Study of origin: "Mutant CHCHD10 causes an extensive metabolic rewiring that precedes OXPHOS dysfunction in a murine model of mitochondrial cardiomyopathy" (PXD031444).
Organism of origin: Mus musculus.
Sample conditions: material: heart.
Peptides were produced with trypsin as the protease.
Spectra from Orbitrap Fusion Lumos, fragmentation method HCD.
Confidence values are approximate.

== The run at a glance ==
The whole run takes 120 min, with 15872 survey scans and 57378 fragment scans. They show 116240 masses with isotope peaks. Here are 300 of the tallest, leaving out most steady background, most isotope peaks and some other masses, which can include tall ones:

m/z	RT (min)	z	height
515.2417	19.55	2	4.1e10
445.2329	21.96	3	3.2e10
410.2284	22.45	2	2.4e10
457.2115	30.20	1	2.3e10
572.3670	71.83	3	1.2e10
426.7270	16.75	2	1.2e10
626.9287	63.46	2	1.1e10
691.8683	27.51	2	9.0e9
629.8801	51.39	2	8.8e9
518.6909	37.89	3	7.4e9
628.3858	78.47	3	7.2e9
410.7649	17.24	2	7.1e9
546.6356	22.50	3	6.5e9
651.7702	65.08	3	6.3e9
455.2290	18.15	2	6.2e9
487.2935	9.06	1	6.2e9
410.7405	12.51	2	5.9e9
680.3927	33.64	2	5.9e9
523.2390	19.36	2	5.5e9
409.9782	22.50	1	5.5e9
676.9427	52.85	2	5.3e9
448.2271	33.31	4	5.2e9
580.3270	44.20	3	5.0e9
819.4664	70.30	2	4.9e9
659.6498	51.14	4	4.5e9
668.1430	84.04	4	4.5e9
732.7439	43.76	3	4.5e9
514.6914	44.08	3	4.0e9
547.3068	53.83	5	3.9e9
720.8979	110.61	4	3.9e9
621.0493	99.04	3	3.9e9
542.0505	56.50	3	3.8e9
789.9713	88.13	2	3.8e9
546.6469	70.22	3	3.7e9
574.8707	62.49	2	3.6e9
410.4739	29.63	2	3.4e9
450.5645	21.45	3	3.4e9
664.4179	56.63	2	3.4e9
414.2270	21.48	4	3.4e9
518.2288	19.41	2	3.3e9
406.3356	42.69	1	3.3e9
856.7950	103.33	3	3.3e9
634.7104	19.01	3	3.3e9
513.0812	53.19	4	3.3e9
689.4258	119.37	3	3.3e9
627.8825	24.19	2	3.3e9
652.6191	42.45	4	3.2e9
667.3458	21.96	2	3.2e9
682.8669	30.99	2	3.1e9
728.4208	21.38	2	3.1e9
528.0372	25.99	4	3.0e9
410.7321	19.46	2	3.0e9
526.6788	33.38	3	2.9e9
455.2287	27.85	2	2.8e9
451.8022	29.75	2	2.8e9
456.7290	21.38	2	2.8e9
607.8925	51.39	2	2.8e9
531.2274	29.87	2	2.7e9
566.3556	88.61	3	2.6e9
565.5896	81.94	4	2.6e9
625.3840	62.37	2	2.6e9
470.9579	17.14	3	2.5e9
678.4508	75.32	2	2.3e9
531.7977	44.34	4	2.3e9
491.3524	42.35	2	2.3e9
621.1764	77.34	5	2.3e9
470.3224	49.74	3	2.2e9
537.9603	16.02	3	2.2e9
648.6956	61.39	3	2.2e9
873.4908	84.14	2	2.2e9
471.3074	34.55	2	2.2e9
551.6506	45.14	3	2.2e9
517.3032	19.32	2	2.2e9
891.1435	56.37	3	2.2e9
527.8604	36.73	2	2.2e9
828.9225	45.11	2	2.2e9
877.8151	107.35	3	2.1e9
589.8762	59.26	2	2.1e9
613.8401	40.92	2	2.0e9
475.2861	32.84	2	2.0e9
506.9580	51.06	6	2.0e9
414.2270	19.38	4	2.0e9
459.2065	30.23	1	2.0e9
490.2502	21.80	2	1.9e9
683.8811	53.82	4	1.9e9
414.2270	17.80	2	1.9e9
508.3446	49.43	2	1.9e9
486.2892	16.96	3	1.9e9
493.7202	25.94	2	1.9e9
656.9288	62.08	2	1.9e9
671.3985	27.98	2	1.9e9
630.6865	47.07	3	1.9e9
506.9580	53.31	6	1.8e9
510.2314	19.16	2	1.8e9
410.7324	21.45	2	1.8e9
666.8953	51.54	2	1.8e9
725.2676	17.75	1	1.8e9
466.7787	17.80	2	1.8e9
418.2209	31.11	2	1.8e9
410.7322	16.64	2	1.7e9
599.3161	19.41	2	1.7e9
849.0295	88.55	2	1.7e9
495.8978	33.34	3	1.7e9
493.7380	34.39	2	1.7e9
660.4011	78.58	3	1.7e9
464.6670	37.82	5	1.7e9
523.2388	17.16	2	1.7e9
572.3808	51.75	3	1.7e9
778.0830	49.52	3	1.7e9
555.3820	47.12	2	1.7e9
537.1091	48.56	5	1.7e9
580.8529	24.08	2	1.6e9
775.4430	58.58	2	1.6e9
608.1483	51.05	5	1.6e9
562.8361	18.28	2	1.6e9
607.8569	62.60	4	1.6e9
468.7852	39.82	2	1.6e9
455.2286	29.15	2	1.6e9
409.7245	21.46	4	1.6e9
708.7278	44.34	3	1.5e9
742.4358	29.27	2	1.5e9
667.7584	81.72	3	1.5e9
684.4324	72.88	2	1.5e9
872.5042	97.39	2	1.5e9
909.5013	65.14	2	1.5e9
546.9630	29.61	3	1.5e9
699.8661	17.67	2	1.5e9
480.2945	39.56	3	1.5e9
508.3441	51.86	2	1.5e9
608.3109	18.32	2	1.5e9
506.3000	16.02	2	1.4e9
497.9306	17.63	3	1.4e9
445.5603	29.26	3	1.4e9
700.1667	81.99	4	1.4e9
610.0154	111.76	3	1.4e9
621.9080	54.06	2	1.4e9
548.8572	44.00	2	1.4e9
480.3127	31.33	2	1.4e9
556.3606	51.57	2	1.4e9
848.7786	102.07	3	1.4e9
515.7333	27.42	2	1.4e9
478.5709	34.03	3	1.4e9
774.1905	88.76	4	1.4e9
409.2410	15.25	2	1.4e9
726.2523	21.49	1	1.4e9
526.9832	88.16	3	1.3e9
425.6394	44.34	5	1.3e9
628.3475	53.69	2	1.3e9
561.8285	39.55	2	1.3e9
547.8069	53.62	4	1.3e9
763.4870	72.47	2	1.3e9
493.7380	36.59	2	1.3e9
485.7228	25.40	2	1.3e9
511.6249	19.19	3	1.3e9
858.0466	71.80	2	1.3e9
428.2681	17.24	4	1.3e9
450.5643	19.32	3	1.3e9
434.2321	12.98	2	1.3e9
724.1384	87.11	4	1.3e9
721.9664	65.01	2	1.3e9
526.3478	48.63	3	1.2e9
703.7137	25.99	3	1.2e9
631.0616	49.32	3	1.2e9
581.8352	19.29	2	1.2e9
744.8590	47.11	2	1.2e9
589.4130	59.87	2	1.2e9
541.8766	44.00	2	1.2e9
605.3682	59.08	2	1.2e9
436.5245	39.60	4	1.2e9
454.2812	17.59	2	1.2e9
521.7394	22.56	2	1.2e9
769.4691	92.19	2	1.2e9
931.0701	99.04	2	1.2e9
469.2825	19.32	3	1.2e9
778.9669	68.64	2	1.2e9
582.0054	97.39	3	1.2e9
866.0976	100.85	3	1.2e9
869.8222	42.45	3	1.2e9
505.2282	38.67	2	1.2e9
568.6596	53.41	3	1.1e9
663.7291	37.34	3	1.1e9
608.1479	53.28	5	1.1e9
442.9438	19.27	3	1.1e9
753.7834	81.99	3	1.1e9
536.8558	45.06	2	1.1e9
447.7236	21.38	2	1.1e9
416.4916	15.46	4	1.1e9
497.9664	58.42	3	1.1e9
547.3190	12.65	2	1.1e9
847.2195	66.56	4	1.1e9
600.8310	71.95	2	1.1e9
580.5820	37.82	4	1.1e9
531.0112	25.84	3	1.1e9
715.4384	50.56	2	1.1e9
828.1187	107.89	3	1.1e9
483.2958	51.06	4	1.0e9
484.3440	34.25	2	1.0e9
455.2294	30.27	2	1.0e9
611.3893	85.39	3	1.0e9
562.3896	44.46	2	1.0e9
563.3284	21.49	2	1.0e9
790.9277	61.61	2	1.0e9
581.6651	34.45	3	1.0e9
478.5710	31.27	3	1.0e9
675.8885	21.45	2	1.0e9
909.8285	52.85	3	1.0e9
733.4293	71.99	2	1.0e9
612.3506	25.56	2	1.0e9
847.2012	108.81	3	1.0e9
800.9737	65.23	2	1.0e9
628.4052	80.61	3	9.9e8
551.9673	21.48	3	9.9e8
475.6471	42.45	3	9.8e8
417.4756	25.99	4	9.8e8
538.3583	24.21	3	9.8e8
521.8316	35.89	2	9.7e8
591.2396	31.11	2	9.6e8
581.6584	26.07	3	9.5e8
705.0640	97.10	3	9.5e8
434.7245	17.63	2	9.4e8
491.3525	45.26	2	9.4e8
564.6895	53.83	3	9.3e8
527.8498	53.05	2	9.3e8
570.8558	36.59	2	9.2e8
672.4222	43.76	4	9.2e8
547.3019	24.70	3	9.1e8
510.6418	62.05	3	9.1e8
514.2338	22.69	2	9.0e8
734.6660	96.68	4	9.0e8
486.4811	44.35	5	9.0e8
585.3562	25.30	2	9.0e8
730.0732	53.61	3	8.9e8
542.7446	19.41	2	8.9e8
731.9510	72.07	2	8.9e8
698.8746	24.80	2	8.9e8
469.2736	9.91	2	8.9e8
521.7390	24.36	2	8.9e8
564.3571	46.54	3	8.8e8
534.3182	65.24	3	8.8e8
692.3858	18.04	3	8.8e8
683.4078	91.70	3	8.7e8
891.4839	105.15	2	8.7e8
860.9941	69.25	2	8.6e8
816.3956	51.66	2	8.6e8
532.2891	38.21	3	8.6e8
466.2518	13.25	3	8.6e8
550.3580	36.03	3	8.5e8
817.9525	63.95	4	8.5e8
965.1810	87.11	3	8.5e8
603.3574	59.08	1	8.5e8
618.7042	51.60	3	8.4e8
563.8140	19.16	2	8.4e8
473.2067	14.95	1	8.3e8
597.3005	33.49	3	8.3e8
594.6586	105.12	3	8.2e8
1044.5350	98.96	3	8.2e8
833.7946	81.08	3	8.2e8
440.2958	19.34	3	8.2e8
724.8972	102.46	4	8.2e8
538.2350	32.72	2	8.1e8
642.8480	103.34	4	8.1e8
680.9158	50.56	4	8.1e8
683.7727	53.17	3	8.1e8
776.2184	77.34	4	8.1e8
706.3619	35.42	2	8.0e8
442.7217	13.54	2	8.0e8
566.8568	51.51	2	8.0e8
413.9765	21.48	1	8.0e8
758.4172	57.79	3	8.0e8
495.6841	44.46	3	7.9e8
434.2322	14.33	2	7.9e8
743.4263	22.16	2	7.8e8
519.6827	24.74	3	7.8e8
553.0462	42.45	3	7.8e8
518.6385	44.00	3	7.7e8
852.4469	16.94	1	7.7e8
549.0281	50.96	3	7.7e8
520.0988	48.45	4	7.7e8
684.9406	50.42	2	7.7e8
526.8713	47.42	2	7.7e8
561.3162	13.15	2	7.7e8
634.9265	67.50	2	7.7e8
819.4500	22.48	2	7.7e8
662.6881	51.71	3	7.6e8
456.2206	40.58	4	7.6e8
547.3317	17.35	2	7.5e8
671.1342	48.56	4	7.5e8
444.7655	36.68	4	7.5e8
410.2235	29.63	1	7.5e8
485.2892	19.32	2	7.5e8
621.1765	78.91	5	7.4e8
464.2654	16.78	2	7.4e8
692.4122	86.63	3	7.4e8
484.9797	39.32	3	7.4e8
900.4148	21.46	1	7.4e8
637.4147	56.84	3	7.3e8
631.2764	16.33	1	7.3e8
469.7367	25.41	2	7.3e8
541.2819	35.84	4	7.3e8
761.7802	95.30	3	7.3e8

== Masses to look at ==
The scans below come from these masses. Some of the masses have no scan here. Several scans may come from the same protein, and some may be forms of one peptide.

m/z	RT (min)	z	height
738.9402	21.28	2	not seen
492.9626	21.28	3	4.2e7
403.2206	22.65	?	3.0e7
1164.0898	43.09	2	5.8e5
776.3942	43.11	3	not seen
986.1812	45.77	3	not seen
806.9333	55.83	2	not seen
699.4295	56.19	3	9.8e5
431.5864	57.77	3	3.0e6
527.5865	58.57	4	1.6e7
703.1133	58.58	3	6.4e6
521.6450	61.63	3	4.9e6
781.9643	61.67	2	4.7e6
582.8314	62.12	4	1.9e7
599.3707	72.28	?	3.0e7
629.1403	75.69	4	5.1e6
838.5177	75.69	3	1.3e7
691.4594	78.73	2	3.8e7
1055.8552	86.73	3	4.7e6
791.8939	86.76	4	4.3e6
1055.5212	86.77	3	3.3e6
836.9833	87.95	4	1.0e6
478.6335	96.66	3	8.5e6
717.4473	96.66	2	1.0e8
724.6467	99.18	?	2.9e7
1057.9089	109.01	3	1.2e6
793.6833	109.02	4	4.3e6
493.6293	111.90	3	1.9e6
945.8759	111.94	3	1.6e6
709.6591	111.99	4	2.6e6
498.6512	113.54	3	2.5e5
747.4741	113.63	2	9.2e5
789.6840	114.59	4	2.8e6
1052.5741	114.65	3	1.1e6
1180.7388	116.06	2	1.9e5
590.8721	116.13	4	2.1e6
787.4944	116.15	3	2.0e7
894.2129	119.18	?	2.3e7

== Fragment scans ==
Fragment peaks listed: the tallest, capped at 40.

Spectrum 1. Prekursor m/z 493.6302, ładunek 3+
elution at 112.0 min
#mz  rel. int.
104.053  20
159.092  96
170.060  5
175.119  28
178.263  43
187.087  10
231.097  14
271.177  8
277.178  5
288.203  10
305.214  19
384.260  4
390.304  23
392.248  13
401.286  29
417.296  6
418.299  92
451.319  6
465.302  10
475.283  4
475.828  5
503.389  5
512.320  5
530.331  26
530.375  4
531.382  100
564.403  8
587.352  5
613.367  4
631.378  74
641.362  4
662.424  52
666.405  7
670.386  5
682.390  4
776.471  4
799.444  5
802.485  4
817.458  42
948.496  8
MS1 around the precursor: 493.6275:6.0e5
Candidates:
#1 [+304.2071]-ILMWTELIR (99%)
Source protein: NADH dehydrogenase [ubiquinone] iron-sulfur protein 8, mitochondrial (Ndufs8, Q8K3J1)
Peak labels:
175.119  y1
288.203  y2
401.286  y3
530.331  y4
631.378  y5
817.458  y6
948.496  y7
418.299  b1
531.382  b2
662.424  b3
271.177  y2-NH3
384.260  y3-NH3
512.320  y4-H2O
613.367  y5-H2O
799.444  y6-H2O
390.304  a1
503.389  a2
231.097  TE internal
104.053  imm. M
159.092  imm. W
305.214  tag ion

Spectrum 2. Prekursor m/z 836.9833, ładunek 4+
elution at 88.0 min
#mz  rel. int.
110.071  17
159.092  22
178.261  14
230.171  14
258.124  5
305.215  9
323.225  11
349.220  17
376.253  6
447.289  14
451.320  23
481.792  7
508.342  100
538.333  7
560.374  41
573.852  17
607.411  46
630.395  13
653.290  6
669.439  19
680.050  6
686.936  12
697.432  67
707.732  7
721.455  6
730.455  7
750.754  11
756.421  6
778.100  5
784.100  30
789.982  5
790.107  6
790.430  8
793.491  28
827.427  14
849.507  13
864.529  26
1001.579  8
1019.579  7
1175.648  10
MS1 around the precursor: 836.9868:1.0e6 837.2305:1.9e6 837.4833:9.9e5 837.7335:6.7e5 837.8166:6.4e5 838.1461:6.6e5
Candidates:
#1 [+304.2071]-AALHPPALAILSHTPDGATQTIAWVGK[+304.2071] (99%)
Source protein: Probable aminopeptidase NPEPL1 (Npepl1, Q6NSR8)
Peak labels:
451.320  y1
508.342  y2
607.411  y3
793.491  y4
864.529  y5
376.253  b1
447.289  b2
560.374  b3
697.432  b4
349.220  b4^2+
481.792  b7^2+
538.333  b8^2+
573.852  b9^2+
630.395  b10^2+
686.936  b11^2+
730.455  b12^2+
849.507  b14^2+
1019.579  b18^2+
680.050  b18^3+
756.421  b20^3+
790.107  b21^3+
789.982  b13-H2O^2+
1175.648  b21-H2O^2+
669.439  a4
258.124  AW internal
110.071  imm. H
159.092  imm. W
305.215  tag ion

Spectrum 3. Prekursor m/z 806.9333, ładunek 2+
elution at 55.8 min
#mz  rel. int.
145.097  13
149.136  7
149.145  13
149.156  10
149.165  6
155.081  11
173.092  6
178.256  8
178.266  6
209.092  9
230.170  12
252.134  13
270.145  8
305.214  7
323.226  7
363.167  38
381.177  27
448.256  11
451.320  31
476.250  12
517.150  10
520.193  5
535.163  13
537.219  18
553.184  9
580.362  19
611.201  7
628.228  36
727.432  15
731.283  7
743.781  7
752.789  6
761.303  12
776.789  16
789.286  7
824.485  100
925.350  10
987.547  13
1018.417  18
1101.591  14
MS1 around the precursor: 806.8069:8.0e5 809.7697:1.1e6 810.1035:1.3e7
Candidates:
#1 EPATINYPFEK[+304.2071] (99%)
Source protein: NADH dehydrogenase [ubiquinone] iron-sulfur protein 8, mitochondrial (Ndufs8, Q8K3J1)
Peak labels:
451.320  y1
580.362  y2
727.432  y3
824.485  y4
987.547  y5
1101.591  y6
209.092  b2-H2O
381.177  b4-H2O
270.145  a3
305.214  tag ion

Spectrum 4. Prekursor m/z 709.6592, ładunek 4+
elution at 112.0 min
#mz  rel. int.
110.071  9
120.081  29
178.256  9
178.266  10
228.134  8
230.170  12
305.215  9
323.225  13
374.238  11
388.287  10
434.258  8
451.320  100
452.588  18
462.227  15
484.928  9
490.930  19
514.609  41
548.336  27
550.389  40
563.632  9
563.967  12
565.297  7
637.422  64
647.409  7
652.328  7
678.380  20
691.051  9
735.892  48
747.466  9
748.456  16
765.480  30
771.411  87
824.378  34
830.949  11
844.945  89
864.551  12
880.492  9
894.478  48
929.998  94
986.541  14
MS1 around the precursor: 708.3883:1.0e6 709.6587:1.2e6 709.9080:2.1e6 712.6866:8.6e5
Candidates:
#1 [+304.2071]-EMSGDVK[+304.2071]DAFVAIVQSVK[+304.2071] (99%)
Source protein: Annexin A6 (Anxa6, P14824)
Peak labels:
451.320  y1
550.389  y2
637.422  y3
765.480  y4
864.551  y5
434.258  b1
565.297  b2
652.328  b3
824.378  b5
678.380  b7^2+
735.892  b8^2+
771.411  b9^2+
844.945  b10^2+
894.478  b11^2+
929.998  b12^2+
986.541  b13^2+
747.466  y4-H2O
748.456  y4-NH3
374.238  y4-H2O^2+
228.134  VQ internal
548.336  K[+304.2071]D internal
647.409  DVK[+304.2071] internal
120.081  imm. F
305.215  tag ion

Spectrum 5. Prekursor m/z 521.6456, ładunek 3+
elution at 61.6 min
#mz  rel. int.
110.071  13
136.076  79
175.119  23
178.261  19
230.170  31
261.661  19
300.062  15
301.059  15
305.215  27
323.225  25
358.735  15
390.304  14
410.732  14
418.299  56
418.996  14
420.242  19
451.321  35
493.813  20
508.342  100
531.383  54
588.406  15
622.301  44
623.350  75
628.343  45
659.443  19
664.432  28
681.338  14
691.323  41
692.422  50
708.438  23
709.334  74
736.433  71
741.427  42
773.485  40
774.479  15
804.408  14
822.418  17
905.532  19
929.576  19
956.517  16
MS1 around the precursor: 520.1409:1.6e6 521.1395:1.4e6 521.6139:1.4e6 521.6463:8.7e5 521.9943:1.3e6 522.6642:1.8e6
Candidates:
#1 [+304.2071]-GFGGIYGVGK[+304.2071] (99%)
Source protein: Probable aminopeptidase NPEPL1 (Npepl1, Q6NSR8)
Peak labels:
451.321  y1
508.342  y2
664.432  y4
623.350  b4
736.433  b5
956.517  b7
708.438  a5
136.076  imm. Y
305.215  tag ion

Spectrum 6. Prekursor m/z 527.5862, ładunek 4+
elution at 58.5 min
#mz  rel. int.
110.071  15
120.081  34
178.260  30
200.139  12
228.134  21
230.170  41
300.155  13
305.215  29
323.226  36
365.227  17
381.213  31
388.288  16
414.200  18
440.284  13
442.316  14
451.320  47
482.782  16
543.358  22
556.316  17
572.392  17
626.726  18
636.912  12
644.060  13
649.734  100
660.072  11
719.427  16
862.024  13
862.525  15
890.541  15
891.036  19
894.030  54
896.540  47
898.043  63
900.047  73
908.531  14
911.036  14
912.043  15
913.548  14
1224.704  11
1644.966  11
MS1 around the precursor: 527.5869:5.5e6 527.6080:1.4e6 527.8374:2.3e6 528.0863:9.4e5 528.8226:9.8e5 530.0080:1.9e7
Candidates:
#1 [+304.2071]-RVFQEFIK[+304.2071]K[+304.2071] (99%)
Source protein: Annexin A6 (Anxa6, P14824)
Peak labels:
451.320  y1
442.316  y2^2+
572.392  y4^2+
636.912  y5^2+
482.782  b5^2+
556.316  b6^2+
1224.704  b7
543.358  b2-NH3
120.081  imm. F
305.215  tag ion

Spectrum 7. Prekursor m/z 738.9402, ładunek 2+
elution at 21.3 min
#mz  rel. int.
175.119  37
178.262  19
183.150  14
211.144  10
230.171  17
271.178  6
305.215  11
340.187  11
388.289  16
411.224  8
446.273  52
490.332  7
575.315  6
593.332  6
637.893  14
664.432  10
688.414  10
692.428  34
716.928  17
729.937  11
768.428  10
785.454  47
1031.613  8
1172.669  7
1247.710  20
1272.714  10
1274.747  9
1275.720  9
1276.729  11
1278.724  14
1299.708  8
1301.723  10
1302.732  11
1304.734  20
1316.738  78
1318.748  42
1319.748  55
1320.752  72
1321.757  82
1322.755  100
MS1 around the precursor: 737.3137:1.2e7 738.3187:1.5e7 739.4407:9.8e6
Candidates:
#1 TTGK[+304.2071]PIEASIR (99%)
Source protein: Annexin A6 (Anxa6, P14824)
Peak labels:
175.119  y1
446.273  y4
575.315  y5
785.454  y7
637.893  y9^2+
688.414  y10^2+
692.428  b4
1031.613  b7
271.178  y2-NH3
768.428  y7-NH3
664.432  a4
729.937  precursor-H2O^2+
340.187  PIE internal
411.224  PIEA internal
305.215  tag ion

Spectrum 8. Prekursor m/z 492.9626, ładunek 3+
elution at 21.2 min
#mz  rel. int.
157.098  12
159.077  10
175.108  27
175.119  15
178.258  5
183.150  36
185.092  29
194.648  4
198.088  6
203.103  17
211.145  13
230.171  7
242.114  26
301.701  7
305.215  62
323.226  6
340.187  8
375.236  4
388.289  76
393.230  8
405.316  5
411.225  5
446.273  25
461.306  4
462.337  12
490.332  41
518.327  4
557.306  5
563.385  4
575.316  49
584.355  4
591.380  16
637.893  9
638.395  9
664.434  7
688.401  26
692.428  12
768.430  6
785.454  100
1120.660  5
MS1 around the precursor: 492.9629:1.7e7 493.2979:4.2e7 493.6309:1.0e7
Same neutral mass as scan 7, at another charge and at about the same time. Recurring here: that scan's b4, y1, y4, y5, y7 and y9^2+.
Candidates:
#1 TTGK[+304.2071]PIEASIR (99%)
Source protein: Annexin A6 (Anxa6, P14824)
Peak labels:
175.119  y1
375.236  y3
446.273  y4
575.316  y5
688.401  y6
785.454  y7
393.230  y7^2+
637.893  y9^2+
203.103  b2
692.428  b4
557.306  y5-H2O
768.430  y7-NH3
185.092  b2-H2O
242.114  b3-H2O
175.108  a2
664.434  a4
159.077  TG internal
183.150  PI-CO internal
211.145  PI internal
340.187  PIE internal
411.225  PIEA internal
462.337  GK[+304.2071]-CO internal
490.332  GK[+304.2071] internal
591.380  TGK[+304.2071] internal
305.215  tag ion
638.395  y9^2+ 13C

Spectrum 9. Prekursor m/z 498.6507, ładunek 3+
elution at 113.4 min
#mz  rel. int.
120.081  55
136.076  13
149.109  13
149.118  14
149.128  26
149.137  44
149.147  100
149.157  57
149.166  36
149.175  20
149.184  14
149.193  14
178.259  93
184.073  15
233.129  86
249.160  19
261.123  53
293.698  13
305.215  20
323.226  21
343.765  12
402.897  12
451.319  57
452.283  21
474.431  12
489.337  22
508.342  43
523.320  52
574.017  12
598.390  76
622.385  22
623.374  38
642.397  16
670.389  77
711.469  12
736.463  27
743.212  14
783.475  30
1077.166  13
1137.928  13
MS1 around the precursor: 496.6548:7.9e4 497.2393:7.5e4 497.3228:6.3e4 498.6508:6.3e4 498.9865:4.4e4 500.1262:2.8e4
Candidates:
#1 [+304.2071]-FAFLLFK[+304.2071] (99%)
Source protein: Large ribosomal subunit protein mL38 (Mrpl38, Q8K2M0)
Peak labels:
451.319  y1
598.390  y2
711.469  y3
452.283  b1
523.320  b2
670.389  b3
783.475  b4
642.397  a3
120.081  imm. F
305.215  tag ion

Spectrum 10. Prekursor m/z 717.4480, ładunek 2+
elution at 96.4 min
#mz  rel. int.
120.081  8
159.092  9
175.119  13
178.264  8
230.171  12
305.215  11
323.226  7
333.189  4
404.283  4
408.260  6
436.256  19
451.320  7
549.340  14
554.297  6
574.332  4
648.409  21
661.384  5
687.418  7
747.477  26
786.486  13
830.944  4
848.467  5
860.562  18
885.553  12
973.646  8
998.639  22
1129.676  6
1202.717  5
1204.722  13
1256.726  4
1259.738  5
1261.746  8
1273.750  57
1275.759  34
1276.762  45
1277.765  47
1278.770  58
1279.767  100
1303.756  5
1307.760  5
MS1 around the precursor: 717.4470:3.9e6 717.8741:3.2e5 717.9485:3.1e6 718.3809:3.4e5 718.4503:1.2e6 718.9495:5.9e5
Candidates:
#1 [+304.2071]-MLVVLLQGTR (99%)
Source protein: Annexin A6 (Anxa6, P14824)
Peak labels:
175.119  y1
333.189  y3
574.332  y5
687.418  y6
786.486  y7
885.553  y8
998.639  y9
436.256  b1
549.340  b2
648.409  b3
747.477  b4
860.562  b5
973.646  b6
408.260  a1
305.215  tag ion

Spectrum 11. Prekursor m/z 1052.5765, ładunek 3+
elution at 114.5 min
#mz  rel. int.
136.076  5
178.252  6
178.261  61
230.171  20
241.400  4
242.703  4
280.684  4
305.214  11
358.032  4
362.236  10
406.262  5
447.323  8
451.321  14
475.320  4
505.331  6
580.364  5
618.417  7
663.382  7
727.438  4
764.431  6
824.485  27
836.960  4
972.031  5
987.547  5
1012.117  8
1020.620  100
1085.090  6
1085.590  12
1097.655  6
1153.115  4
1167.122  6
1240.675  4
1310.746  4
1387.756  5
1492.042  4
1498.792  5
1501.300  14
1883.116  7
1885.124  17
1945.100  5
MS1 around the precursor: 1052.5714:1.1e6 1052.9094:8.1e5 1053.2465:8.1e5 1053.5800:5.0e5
Compared with scan 3, the neutral mass is about 1542.86 Da heavier. The peaks in common include that scan's y1, y2, y3, y4 and y5.
Candidates:
#1 [+304.2071]-GLGMTLSYLFREPATINYPFEK[+304.2071] (99%)
Source protein: NADH dehydrogenase [ubiquinone] iron-sulfur protein 8, mitochondrial (Ndufs8, Q8K3J1)
Peak labels:
451.321  y1
580.364  y2
727.438  y3
824.485  y4
987.547  y5
362.236  b1
475.320  b2
663.382  b4
764.431  b5
1387.756  b10
836.960  b12^2+
1085.090  b17^2+
447.323  a2
136.076  imm. Y
305.214  tag ion
1085.590  b17^2+ 13C

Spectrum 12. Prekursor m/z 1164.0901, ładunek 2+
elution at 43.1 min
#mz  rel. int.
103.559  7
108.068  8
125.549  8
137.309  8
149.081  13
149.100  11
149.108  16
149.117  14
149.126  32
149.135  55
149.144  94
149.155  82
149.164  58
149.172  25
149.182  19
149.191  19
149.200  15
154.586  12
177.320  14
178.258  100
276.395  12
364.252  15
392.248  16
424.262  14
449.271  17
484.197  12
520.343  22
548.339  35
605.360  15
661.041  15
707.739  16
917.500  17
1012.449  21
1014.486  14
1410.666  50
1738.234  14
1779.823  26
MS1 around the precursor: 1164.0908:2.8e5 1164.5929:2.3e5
Candidates:
#1 [+304.2071]-SGVGPSQPTTVGTEC[+57.0215]GFVSR (90%)
Source protein: Microtubule-associated protein (Map4, A0A0G2JFH2)
Peak labels:
1012.449  y9
1410.666  y13
1779.823  y17
392.248  b1
449.271  b2
548.339  b3
605.360  b4
917.500  b7
364.252  a1
520.343  a3

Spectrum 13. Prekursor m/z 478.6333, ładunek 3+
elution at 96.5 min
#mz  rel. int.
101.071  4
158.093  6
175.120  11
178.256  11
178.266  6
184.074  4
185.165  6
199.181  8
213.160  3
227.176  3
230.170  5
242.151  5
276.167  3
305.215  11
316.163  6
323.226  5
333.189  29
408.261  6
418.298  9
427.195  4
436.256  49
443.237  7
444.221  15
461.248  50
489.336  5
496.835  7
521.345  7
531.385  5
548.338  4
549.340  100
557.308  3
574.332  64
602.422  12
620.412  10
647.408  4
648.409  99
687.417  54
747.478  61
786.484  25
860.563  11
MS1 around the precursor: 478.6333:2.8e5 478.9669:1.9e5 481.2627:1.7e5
Same neutral mass as scan 10, in a different charge state and at about the same time. Recurring here: scan 10's b3, b4, b5, y1, y3, y5, y6 and y7.
Candidates:
#1 [+304.2071]-MLVVLLQGTR (99%)
Source protein: Annexin A6 (Anxa6, P14824)
Peak labels:
175.120  y1
276.167  y2
333.189  y3
461.248  y4
574.332  y5
687.417  y6
786.484  y7
436.256  b1
549.340  b2
648.409  b3
747.478  b4
860.563  b5
158.093  y1-NH3
316.163  y3-NH3
443.237  y4-H2O
444.221  y4-NH3
557.308  y5-NH3
408.261  a1
521.345  a2
620.412  a3
185.165  LV-CO internal
199.181  LL-CO internal
213.160  LV internal
227.176  LL internal
242.151  LQ internal
101.071  imm. Q
305.215  tag ion

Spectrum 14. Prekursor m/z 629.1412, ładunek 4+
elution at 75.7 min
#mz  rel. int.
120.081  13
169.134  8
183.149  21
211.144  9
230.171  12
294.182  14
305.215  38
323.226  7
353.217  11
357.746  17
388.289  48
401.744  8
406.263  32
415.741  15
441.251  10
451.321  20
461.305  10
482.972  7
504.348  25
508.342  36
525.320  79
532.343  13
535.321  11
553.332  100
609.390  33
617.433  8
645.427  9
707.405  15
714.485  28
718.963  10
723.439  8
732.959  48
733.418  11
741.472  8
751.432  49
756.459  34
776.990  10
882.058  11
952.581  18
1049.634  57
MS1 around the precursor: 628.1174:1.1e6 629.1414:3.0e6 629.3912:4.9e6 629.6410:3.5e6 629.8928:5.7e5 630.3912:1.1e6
Candidates:
#1 [+304.2071]-TFPTPIAK[+304.2071]PPVFTGK[+304.2071] (99%)
Source protein: Lipoamide acyltransferase component of branched-chain alpha-keto acid dehydrogenase complex, mitochondrial (Dbt, P53395)
Peak labels:
451.321  y1
508.342  y2
609.390  y3
756.459  y4
952.581  y6
1049.634  y7
525.320  y7^2+
741.472  y8^2+
776.990  y9^2+
882.058  y11^2+
406.263  b1
553.332  b2
751.432  b4
732.959  b8^2+
535.321  b2-H2O
733.418  b4-H2O
723.439  a4
183.149  PI-CO internal
211.144  PI internal
294.182  PPV internal
441.251  PPVF internal
504.348  AK[+304.2071] internal
617.433  IAK[+304.2071] internal
714.485  PIAK[+304.2071] internal
120.081  imm. F
305.215  tag ion

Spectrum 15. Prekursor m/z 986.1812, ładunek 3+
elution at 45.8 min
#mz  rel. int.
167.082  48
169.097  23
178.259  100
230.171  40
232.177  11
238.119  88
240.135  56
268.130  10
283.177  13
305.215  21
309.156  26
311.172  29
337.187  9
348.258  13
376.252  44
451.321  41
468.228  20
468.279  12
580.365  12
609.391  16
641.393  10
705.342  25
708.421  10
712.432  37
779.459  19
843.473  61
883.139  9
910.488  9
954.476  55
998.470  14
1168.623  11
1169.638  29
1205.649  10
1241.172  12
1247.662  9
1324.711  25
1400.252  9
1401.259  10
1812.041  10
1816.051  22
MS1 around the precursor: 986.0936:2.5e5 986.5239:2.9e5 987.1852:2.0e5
Candidates:
#1 [+304.2071]-APPAAMPSTSTEGVTGTSTEAQEK[+304.2071] (90%)
Source protein: Microtubule-associated protein (Map4, A0A0G2JFH2)
Peak labels:
451.321  y1
580.365  y2
708.421  y3
779.459  y4
376.252  b1
641.393  b4
712.432  b5
843.473  b6
348.258  a1
240.135  PAA internal
337.187  PPAA internal
468.228  PPAAM internal
305.215  tag ion

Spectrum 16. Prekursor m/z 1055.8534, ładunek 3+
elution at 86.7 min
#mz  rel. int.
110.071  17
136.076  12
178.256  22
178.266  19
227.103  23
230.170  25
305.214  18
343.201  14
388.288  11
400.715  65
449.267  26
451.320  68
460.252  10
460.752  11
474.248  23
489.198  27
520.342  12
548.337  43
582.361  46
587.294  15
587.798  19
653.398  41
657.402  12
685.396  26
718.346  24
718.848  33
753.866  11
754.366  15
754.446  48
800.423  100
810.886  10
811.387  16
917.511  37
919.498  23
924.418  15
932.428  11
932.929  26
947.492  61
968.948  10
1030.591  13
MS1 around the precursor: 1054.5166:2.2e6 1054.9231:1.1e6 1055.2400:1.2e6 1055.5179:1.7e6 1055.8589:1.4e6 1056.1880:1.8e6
Candidates:
#1 [+304.2071]-GSVHDFPEFDANQDAEALYTAMK[+304.2071] with an M+1 precursor (45%)
#2 [+304.2071]-GSVHDFPEFDAN[+0.9840]QDAEALYTAMK[+304.2071] (20%)
#3 [+304.2071]-GSVHDFPEFDANQ[+0.9840]DAEALYTAMK[+304.2071] (15%)
#4 anything else (20%)
Source protein: Annexin A6 (Anxa6, P14824)
Peak labels, taking the likeliest candidate:
451.320  y1
582.361  y2
653.398  y3
754.446  y4
917.511  y5
1030.591  y6
449.267  b2
548.337  b3
685.396  b4
343.201  b4^2+
800.423  b5
400.715  b5^2+
947.492  b6
474.248  b6^2+
587.294  b8^2+
718.346  b10^2+
753.866  b11^2+
810.886  b12^2+
932.428  b14^2+
520.342  a3
657.402  a4
919.498  a6
227.103  PE internal
489.198  DFPE internal
110.071  imm. H
136.076  imm. Y
305.214  tag ion
587.798  b8^2+ 13C
718.848  b10^2+ 13C
754.366  b11^2+ 13C
811.387  b12^2+ 13C
932.929  b14^2+ 13C

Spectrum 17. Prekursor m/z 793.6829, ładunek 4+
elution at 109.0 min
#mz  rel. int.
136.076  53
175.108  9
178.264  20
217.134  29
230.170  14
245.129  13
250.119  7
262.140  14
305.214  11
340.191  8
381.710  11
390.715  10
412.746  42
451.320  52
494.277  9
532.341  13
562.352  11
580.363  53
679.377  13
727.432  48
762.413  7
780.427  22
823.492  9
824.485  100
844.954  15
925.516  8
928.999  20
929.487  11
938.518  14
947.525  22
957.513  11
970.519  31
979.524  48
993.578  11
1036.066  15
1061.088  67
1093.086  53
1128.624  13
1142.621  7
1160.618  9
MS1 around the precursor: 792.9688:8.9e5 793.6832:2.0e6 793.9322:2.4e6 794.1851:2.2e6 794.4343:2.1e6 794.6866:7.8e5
Compared with scan 11, the neutral mass is about 15.99 Da heavier. The peaks in common include scan 11's y1, y2, y3 and y4. Shifted by that mass, divided by the ion's charge: that scan's b4 to 679.377, b5 to 780.427, b12^2+ to 844.954, b17^2+ to 1093.086.
Candidates:
#1 [+304.2071]-GLGM[+15.9949]TLSYLFREPATINYPFEK[+304.2071] (99%)
Source protein: NADH dehydrogenase [ubiquinone] iron-sulfur protein 8, mitochondrial (Ndufs8, Q8K3J1)
Peak labels:
451.320  y1
580.363  y2
727.432  y3
824.485  y4
412.746  y4^2+
494.277  y5^2+
532.341  b3
679.377  b4
780.427  b5
844.954  b12^2+
928.999  b14^2+
979.524  b15^2+
1036.066  b16^2+
1093.086  b17^2+
562.352  y2-H2O
970.519  y5-NH3
762.413  b5-H2O
217.134  PF-CO internal
245.129  PF internal
136.076  imm. Y
305.214  tag ion

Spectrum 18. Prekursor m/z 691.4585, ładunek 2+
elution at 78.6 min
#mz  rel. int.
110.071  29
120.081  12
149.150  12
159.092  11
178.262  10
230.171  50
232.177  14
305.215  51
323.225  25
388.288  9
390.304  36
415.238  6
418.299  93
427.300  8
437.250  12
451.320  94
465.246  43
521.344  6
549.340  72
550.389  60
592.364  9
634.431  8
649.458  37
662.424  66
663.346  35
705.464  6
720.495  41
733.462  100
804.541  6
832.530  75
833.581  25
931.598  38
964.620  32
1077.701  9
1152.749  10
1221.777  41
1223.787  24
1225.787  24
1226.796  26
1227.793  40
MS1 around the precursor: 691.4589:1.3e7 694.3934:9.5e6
Candidates:
#1 [+304.2071]-LMLAVVK[+304.2071] (99%)
Source protein: Annexin A6 (Anxa6, P14824)
Peak labels:
451.320  y1
550.389  y2
649.458  y3
720.495  y4
833.581  y5
964.620  y6
418.299  b1
549.340  b2
662.424  b3
733.462  b4
832.530  b5
931.598  b6
390.304  a1
521.344  a2
634.431  a3
705.464  a4
415.238  MLAV internal
305.215  tag ion

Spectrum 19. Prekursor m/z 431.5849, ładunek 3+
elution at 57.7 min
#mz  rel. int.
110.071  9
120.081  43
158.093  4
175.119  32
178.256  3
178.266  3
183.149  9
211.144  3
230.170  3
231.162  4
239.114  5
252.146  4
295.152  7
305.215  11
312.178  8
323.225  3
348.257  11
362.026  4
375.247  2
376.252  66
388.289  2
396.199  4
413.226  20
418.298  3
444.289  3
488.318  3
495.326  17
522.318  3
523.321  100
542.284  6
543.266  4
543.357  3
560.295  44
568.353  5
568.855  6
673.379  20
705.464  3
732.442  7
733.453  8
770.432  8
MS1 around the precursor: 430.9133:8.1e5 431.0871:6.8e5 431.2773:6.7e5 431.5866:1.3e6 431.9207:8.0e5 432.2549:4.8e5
Candidates:
#1 [+304.2071]-AFPLFTHR (99%)
Source protein: Probable aminopeptidase NPEPL1 (Npepl1, Q6NSR8)
Peak labels:
175.119  y1
312.178  y2
413.226  y3
560.295  y4
673.379  y5
770.432  y6
376.252  b1
523.321  b2
733.453  b4
158.093  y1-NH3
295.152  y2-NH3
396.199  y3-NH3
542.284  y4-H2O
543.266  y4-NH3
348.257  a1
495.326  a2
705.464  a4
183.149  PL-CO internal
211.144  PL internal
239.114  TH internal
110.071  imm. H
120.081  imm. F
305.215  tag ion

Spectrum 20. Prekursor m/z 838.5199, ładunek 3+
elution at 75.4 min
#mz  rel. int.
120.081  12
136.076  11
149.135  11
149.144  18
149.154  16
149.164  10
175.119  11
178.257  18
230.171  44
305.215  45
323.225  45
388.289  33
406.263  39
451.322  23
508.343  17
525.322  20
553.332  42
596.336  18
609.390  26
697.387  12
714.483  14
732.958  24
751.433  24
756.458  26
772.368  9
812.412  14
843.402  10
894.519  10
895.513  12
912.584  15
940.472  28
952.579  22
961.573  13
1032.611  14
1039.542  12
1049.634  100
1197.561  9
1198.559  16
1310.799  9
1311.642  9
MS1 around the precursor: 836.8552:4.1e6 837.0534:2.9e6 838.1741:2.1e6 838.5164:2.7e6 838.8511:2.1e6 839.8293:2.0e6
The same neutral mass as scan 14, at another charge and at about the same time. Shared peaks include scan 14's b8^2+, y1, y2, y3, y4, y6, y7 and y7^2+.
Candidates:
#1 [+304.2071]-TFPTPIAK[+304.2071]PPVFTGK[+304.2071] (99%)
Source protein: Lipoamide acyltransferase component of branched-chain alpha-keto acid dehydrogenase complex, mitochondrial (Dbt, P53395)
Peak labels:
451.322  y1
508.343  y2
609.390  y3
756.458  y4
952.579  y6
1049.634  y7
525.322  y7^2+
406.263  b1
553.332  b2
751.433  b4
961.573  b6
1032.611  b7
732.958  b8^2+
714.483  PIAK[+304.2071] internal
912.584  PTPIAK[+304.2071] internal
120.081  imm. F
305.215  tag ion

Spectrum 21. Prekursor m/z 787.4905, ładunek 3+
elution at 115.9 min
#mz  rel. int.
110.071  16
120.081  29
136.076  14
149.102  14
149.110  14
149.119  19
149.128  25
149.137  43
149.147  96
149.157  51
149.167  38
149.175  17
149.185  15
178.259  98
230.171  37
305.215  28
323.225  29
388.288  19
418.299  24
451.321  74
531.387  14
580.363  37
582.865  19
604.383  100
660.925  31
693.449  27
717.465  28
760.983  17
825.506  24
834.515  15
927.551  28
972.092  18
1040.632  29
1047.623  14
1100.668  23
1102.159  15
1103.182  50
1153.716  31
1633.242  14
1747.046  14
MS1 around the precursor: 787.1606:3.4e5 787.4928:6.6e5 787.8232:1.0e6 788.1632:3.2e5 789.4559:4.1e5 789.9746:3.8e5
Candidates:
#1 [+304.2071]-ILK[+304.2071]EDILSFLEK[+304.2071] (99%)
Source protein: Lipoamide acyltransferase component of branched-chain alpha-keto acid dehydrogenase complex, mitochondrial (Dbt, P53395)
Peak labels:
451.321  y1
580.363  y2
693.449  y3
927.551  y5
1040.632  y6
1153.716  y7
972.092  y11^2+
418.299  b1
531.387  b2
604.383  b5^2+
660.925  b6^2+
717.465  b7^2+
760.983  b8^2+
834.515  b9^2+
825.506  b9-H2O^2+
120.081  imm. F
305.215  tag ion

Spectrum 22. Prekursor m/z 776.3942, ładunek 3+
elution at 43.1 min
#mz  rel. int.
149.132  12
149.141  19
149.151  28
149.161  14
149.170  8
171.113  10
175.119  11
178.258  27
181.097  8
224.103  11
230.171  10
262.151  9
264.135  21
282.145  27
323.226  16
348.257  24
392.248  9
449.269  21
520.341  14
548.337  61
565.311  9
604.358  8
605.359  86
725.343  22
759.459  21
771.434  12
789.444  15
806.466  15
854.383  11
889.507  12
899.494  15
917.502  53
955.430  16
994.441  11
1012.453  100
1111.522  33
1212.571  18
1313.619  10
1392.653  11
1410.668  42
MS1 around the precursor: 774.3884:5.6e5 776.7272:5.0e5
The same neutral mass as scan 12, at another charge and at about the same time. Recurring here: that scan's b1, b2, b3, b4, b7, y9 and y13.
Candidates:
#1 [+304.2071]-SGVGPSQPTTVGTEC[+57.0215]GFVSR (99%)
Source protein: Microtubule-associated protein (Map4, A0A0G2JFH2)
Peak labels:
175.119  y1
262.151  y2
565.311  y5
725.343  y6
854.383  y7
955.430  y8
1012.453  y9
1111.522  y10
1212.571  y11
1313.619  y12
1410.668  y13
392.248  b1
449.269  b2
548.337  b3
605.359  b4
789.444  b6
917.502  b7
994.441  y9-H2O
1392.653  y13-H2O
771.434  b6-H2O
899.494  b7-H2O
520.341  a3
889.507  a7

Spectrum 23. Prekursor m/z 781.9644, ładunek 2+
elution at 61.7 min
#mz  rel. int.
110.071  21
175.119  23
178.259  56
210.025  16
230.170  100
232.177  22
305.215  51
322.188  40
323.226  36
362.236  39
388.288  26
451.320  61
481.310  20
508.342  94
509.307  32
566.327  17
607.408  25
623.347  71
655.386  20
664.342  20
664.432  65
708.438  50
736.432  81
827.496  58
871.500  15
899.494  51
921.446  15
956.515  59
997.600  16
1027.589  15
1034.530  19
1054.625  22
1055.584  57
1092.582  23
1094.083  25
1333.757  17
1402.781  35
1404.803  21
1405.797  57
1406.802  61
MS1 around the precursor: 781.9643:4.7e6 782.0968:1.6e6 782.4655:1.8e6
Same neutral mass as scan 5, in a different charge state and at about the same time. The peaks in common include that scan's b4, b5, b7, y1, y2 and y4.
Candidates:
#1 [+304.2071]-GFGGIYGVGK[+304.2071] (99%)
Source protein: Probable aminopeptidase NPEPL1 (Npepl1, Q6NSR8)
Peak labels:
451.320  y1
508.342  y2
607.408  y3
664.432  y4
827.496  y5
997.600  y7
1054.625  y8
362.236  b1
509.307  b2
566.327  b3
623.347  b4
736.432  b5
899.494  b6
956.515  b7
1055.584  b8
481.310  a2
708.438  a5
871.500  a6
1027.589  a8
305.215  tag ion

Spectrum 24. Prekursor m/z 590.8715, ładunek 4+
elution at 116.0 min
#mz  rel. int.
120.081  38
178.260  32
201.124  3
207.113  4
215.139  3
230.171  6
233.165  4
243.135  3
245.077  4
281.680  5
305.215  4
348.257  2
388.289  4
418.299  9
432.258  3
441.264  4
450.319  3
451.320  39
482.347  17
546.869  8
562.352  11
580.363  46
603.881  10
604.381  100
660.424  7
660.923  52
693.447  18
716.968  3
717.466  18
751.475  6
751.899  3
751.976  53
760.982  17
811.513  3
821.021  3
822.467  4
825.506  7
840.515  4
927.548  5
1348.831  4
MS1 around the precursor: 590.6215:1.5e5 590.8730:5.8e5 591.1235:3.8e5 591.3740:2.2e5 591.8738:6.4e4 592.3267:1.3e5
The same neutral mass as scan 21, in a different charge state and at about the same time. The peaks in common include scan 21's b5^2+, b6^2+, b7^2+, b8^2+, y1, y2, y3 and y5.
Candidates:
#1 [+304.2071]-ILK[+304.2071]EDILSFLEK[+304.2071] (99%)
Source protein: Lipoamide acyltransferase component of branched-chain alpha-keto acid dehydrogenase complex, mitochondrial (Dbt, P53395)
Peak labels:
451.320  y1
580.363  y2
693.447  y3
840.515  y4
927.548  y5
418.299  b1
482.347  b3^2+
546.869  b4^2+
604.381  b5^2+
660.923  b6^2+
717.466  b7^2+
760.982  b8^2+
562.352  y2-H2O
281.680  y2-H2O^2+
751.976  b8-H2O^2+
825.506  b9-H2O^2+
201.124  LS internal
215.139  LE-CO internal
243.135  LE internal
245.077  ED internal
120.081  imm. F
305.215  tag ion

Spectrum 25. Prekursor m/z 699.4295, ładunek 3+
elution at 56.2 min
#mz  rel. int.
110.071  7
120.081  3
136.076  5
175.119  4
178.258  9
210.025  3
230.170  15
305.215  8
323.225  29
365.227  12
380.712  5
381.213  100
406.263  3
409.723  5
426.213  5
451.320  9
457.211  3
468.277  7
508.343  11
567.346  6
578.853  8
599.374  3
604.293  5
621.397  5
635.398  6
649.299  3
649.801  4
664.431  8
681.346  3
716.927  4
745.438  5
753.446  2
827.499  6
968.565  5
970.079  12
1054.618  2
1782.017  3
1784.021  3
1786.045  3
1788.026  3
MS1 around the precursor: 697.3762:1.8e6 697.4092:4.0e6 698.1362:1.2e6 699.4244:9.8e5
Relative to scan 5, this peptide measures about 533.35 Da heavier. Shared peaks include that scan's y1, y2 and y4.
Candidates:
#1 [+304.2071]-TK[+304.2071]GFGGIYGVGK[+304.2071] (99%)
Source protein: Probable aminopeptidase NPEPL1 (Npepl1, Q6NSR8)
Peak labels:
451.320  y1
508.343  y2
664.431  y4
827.499  y5
1054.618  y8
406.263  b1
578.853  b6^2+
635.398  b7^2+
716.927  b8^2+
745.438  b9^2+
120.081  imm. F
136.076  imm. Y
305.215  tag ion

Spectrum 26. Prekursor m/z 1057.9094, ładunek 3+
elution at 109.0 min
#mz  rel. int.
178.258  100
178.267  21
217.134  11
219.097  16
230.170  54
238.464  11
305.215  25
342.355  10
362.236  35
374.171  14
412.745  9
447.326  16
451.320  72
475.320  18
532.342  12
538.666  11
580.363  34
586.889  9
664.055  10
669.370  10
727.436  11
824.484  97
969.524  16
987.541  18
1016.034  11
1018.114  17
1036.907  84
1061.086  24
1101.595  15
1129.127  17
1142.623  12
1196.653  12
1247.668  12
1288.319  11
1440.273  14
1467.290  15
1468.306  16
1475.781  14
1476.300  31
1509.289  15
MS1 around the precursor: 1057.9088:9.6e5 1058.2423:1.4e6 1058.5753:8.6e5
Same neutral mass as scan 17, in a different charge state and at about the same time. Recurring here: that scan's b3, y1, y2, y3, y4 and y4^2+.
Candidates:
#1 [+304.2071]-GLGM[+15.9949]TLSYLFREPATINYPFEK[+304.2071] (90%)
Source protein: NADH dehydrogenase [ubiquinone] iron-sulfur protein 8, mitochondrial (Ndufs8, Q8K3J1)
Peak labels:
451.320  y1
580.363  y2
727.436  y3
824.484  y4
412.745  y4^2+
987.541  y5
1101.595  y6
1196.653  y17^2+
362.236  b1
475.320  b2
532.342  b3
447.326  a2
374.171  PFE internal
305.215  tag ion

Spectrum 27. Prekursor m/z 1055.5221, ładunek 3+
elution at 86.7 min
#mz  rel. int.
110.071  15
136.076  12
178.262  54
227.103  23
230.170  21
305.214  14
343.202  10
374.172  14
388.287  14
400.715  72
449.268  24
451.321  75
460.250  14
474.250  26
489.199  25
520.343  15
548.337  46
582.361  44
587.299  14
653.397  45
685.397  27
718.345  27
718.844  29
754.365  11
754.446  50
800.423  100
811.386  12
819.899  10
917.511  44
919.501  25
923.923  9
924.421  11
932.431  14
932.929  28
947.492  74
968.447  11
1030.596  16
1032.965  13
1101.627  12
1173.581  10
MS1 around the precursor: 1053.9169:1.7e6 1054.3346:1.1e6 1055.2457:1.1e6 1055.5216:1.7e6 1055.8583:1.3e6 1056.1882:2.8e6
Candidates:
#1 [+304.2071]-GSVHDFPEFDANQDAEALYTAMK[+304.2071] (99%)
Source protein: Annexin A6 (Anxa6, P14824)
Peak labels:
451.321  y1
582.361  y2
653.397  y3
754.446  y4
917.511  y5
1030.596  y6
1101.627  y7
449.268  b2
548.337  b3
685.397  b4
343.202  b4^2+
800.423  b5
400.715  b5^2+
947.492  b6
474.250  b6^2+
1173.581  b8
587.299  b8^2+
718.345  b10^2+
932.431  b14^2+
923.923  b14-NH3^2+
520.343  a3
919.501  a6
227.103  PE internal
374.172  FPE internal
489.199  DFPE internal
110.071  imm. H
136.076  imm. Y
305.214  tag ion
718.844  b10^2+ 13C
924.421  b14-NH3^2+ 13C
932.929  b14^2+ 13C

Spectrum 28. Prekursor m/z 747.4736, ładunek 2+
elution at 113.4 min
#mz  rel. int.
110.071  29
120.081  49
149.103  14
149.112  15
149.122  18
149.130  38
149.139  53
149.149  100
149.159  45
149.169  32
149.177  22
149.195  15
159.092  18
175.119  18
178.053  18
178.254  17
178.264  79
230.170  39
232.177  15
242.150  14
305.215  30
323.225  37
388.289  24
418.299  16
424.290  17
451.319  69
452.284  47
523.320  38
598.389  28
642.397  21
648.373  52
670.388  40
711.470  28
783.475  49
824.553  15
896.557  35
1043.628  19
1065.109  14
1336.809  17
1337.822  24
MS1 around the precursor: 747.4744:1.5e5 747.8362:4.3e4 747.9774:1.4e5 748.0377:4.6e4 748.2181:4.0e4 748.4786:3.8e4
The same neutral mass as scan 9, at another charge and at about the same time. Recurring here: that scan's b1, b2, b3, b4, y1, y2 and y3.
Candidates:
#1 [+304.2071]-FAFLLFK[+304.2071] (99%)
Source protein: Large ribosomal subunit protein mL38 (Mrpl38, Q8K2M0)
Peak labels:
451.319  y1
598.389  y2
711.470  y3
824.553  y4
452.284  b1
523.320  b2
670.388  b3
783.475  b4
896.557  b5
1043.628  b6
424.290  a1
642.397  a3
120.081  imm. F
305.215  tag ion

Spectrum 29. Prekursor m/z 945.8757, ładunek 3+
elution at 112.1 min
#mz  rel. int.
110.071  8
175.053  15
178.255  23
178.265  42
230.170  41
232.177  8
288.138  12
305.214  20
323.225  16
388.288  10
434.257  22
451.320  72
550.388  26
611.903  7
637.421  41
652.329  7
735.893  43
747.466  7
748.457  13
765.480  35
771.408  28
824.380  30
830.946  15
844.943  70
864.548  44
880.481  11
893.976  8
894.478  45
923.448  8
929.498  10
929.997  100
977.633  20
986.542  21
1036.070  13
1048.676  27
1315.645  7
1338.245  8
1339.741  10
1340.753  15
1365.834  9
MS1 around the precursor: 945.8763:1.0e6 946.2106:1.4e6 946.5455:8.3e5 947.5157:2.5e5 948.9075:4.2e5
The same neutral mass as scan 4, in a different charge state and at about the same time. The peaks in common include scan 4's b11^2+, b12^2+, b13^2+, y1, y2, y3, y4 and y5.
Candidates:
#1 [+304.2071]-EMSGDVK[+304.2071]DAFVAIVQSVK[+304.2071] (99%)
Source protein: Annexin A6 (Anxa6, P14824)
Peak labels:
451.320  y1
550.388  y2
637.421  y3
765.480  y4
864.548  y5
977.633  y6
1048.676  y7
1365.834  y10
434.257  b1
652.329  b3
824.380  b5
923.448  b6
735.893  b8^2+
771.408  b9^2+
844.943  b10^2+
894.478  b11^2+
929.997  b12^2+
986.542  b13^2+
1036.070  b14^2+
747.466  y4-H2O
748.457  y4-NH3
305.214  tag ion

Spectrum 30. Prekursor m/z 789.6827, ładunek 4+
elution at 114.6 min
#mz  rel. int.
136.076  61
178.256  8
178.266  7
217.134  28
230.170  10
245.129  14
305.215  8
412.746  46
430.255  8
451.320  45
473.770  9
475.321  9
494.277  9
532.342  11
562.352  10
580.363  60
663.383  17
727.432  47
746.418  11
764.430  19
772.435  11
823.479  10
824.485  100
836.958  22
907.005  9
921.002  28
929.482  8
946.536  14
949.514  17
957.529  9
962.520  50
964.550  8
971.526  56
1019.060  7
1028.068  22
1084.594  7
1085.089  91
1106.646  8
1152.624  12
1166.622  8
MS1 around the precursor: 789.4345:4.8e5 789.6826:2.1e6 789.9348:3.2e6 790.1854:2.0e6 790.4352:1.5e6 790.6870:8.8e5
Same neutral mass as scan 11, at another charge and at about the same time. Shared peaks include scan 11's b4, b5, b12^2+, b17^2+, y1, y2, y3 and y4.
Candidates:
#1 [+304.2071]-GLGMTLSYLFREPATINYPFEK[+304.2071] (99%)
Source protein: NADH dehydrogenase [ubiquinone] iron-sulfur protein 8, mitochondrial (Ndufs8, Q8K3J1)
Peak labels:
451.320  y1
580.363  y2
727.432  y3
824.485  y4
412.746  y4^2+
494.277  y5^2+
475.321  b2
532.342  b3
663.383  b4
764.430  b5
964.550  b7
772.435  b11^2+
836.958  b12^2+
921.002  b14^2+
971.526  b15^2+
1028.068  b16^2+
1085.089  b17^2+
1166.622  b18^2+
562.352  y2-H2O
949.514  y13-H2O^2+
746.418  b5-H2O
946.536  b7-H2O
962.520  b15-H2O^2+
1019.060  b16-H2O^2+
217.134  PF-CO internal
245.129  PF internal
136.076  imm. Y
305.215  tag ion

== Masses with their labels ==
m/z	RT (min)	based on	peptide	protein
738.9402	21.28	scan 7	TTGK[+304.2071]PIEASIR	Anxa6
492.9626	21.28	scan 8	TTGK[+304.2071]PIEASIR	Anxa6
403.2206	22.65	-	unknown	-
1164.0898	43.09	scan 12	[+304.2071]-SGVGPSQPTTVGTEC[+57.0215]GFVSR	Map4
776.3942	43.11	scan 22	[+304.2071]-SGVGPSQPTTVGTEC[+57.0215]GFVSR	Map4
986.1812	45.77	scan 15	[+304.2071]-APPAAMPSTSTEGVTGTSTEAQEK[+304.2071]	Map4
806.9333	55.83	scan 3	EPATINYPFEK[+304.2071]	Ndufs8
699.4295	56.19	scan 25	[+304.2071]-TK[+304.2071]GFGGIYGVGK[+304.2071]	Npepl1
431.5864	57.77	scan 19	[+304.2071]-AFPLFTHR	Npepl1
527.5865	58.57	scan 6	[+304.2071]-RVFQEFIK[+304.2071]K[+304.2071]	Anxa6
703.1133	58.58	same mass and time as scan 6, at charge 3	[+304.2071]-RVFQEFIK[+304.2071]K[+304.2071]	Anxa6
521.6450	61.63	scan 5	[+304.2071]-GFGGIYGVGK[+304.2071]	Npepl1
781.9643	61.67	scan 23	[+304.2071]-GFGGIYGVGK[+304.2071]	Npepl1
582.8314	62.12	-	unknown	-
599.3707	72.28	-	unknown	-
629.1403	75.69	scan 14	[+304.2071]-TFPTPIAK[+304.2071]PPVFTGK[+304.2071]	Dbt
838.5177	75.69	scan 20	[+304.2071]-TFPTPIAK[+304.2071]PPVFTGK[+304.2071]	Dbt
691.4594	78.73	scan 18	[+304.2071]-LMLAVVK[+304.2071]	Anxa6
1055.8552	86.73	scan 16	[+304.2071]-GSVHDFPEFDANQDAEALYTAMK[+304.2071] with an M+1 precursor (modification uncertain)	Anxa6
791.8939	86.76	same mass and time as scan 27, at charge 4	[+304.2071]-GSVHDFPEFDANQDAEALYTAMK[+304.2071]	Anxa6
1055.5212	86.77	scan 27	[+304.2071]-GSVHDFPEFDANQDAEALYTAMK[+304.2071]	Anxa6
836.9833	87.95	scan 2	[+304.2071]-AALHPPALAILSHTPDGATQTIAWVGK[+304.2071]	Npepl1
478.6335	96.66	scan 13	[+304.2071]-MLVVLLQGTR	Anxa6
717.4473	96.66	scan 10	[+304.2071]-MLVVLLQGTR	Anxa6
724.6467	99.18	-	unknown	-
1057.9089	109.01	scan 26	[+304.2071]-GLGM[+15.9949]TLSYLFREPATINYPFEK[+304.2071]	Ndufs8
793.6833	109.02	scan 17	[+304.2071]-GLGM[+15.9949]TLSYLFREPATINYPFEK[+304.2071]	Ndufs8
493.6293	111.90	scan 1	[+304.2071]-ILMWTELIR	Ndufs8
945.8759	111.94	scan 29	[+304.2071]-EMSGDVK[+304.2071]DAFVAIVQSVK[+304.2071]	Anxa6
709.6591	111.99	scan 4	[+304.2071]-EMSGDVK[+304.2071]DAFVAIVQSVK[+304.2071]	Anxa6
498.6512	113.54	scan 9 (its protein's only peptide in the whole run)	[+304.2071]-FAFLLFK[+304.2071]	Mrpl38 (rests on one peptide)
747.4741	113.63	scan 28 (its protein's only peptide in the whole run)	[+304.2071]-FAFLLFK[+304.2071]	Mrpl38 (rests on one peptide)
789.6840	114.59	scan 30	[+304.2071]-GLGMTLSYLFREPATINYPFEK[+304.2071]	Ndufs8
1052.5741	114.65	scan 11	[+304.2071]-GLGMTLSYLFREPATINYPFEK[+304.2071]	Ndufs8
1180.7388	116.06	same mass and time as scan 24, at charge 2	[+304.2071]-ILK[+304.2071]EDILSFLEK[+304.2071]	Dbt
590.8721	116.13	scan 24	[+304.2071]-ILK[+304.2071]EDILSFLEK[+304.2071]	Dbt
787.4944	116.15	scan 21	[+304.2071]-ILK[+304.2071]EDILSFLEK[+304.2071]	Dbt
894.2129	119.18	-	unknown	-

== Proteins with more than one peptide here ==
- Scans 1, 3, 11, 17, 26 and 30: 3 peptides of NADH dehydrogenase [ubiquinone] iron-sulfur protein 8, mitochondrial (Ndufs8, Q8K3J1). These scans cover residues 60-90 of its 212 residues.
- Scans 2, 5, 19, 23 and 25: 4 peptides of Probable aminopeptidase NPEPL1 (Npepl1, Q6NSR8). These scans cover residues 130-137 and 222-260 of its 524 residues.
- Scans 4, 6, 7, 8, 10, 13, 16, 18, 27 and 29: 6 peptides of Annexin A6 (Anxa6, P14824). These scans cover residues 12-34, 157-166, 221-231, 241-247, 561-569 and 581-598 of its 673 residues.
- Scans 12, 15 and 22: 2 peptides of Microtubule-associated protein (Map4, A0A0G2JFH2). These scans cover residues 171-190 and 811-834 of its 1441 residues.
- Scans 14, 20, 21 and 24: 2 peptides of Lipoamide acyltransferase component of branched-chain alpha-keto acid dehydrogenase complex, mitochondrial (Dbt, P53395). These scans cover residues 200-211 and 236-250 of its 482 residues.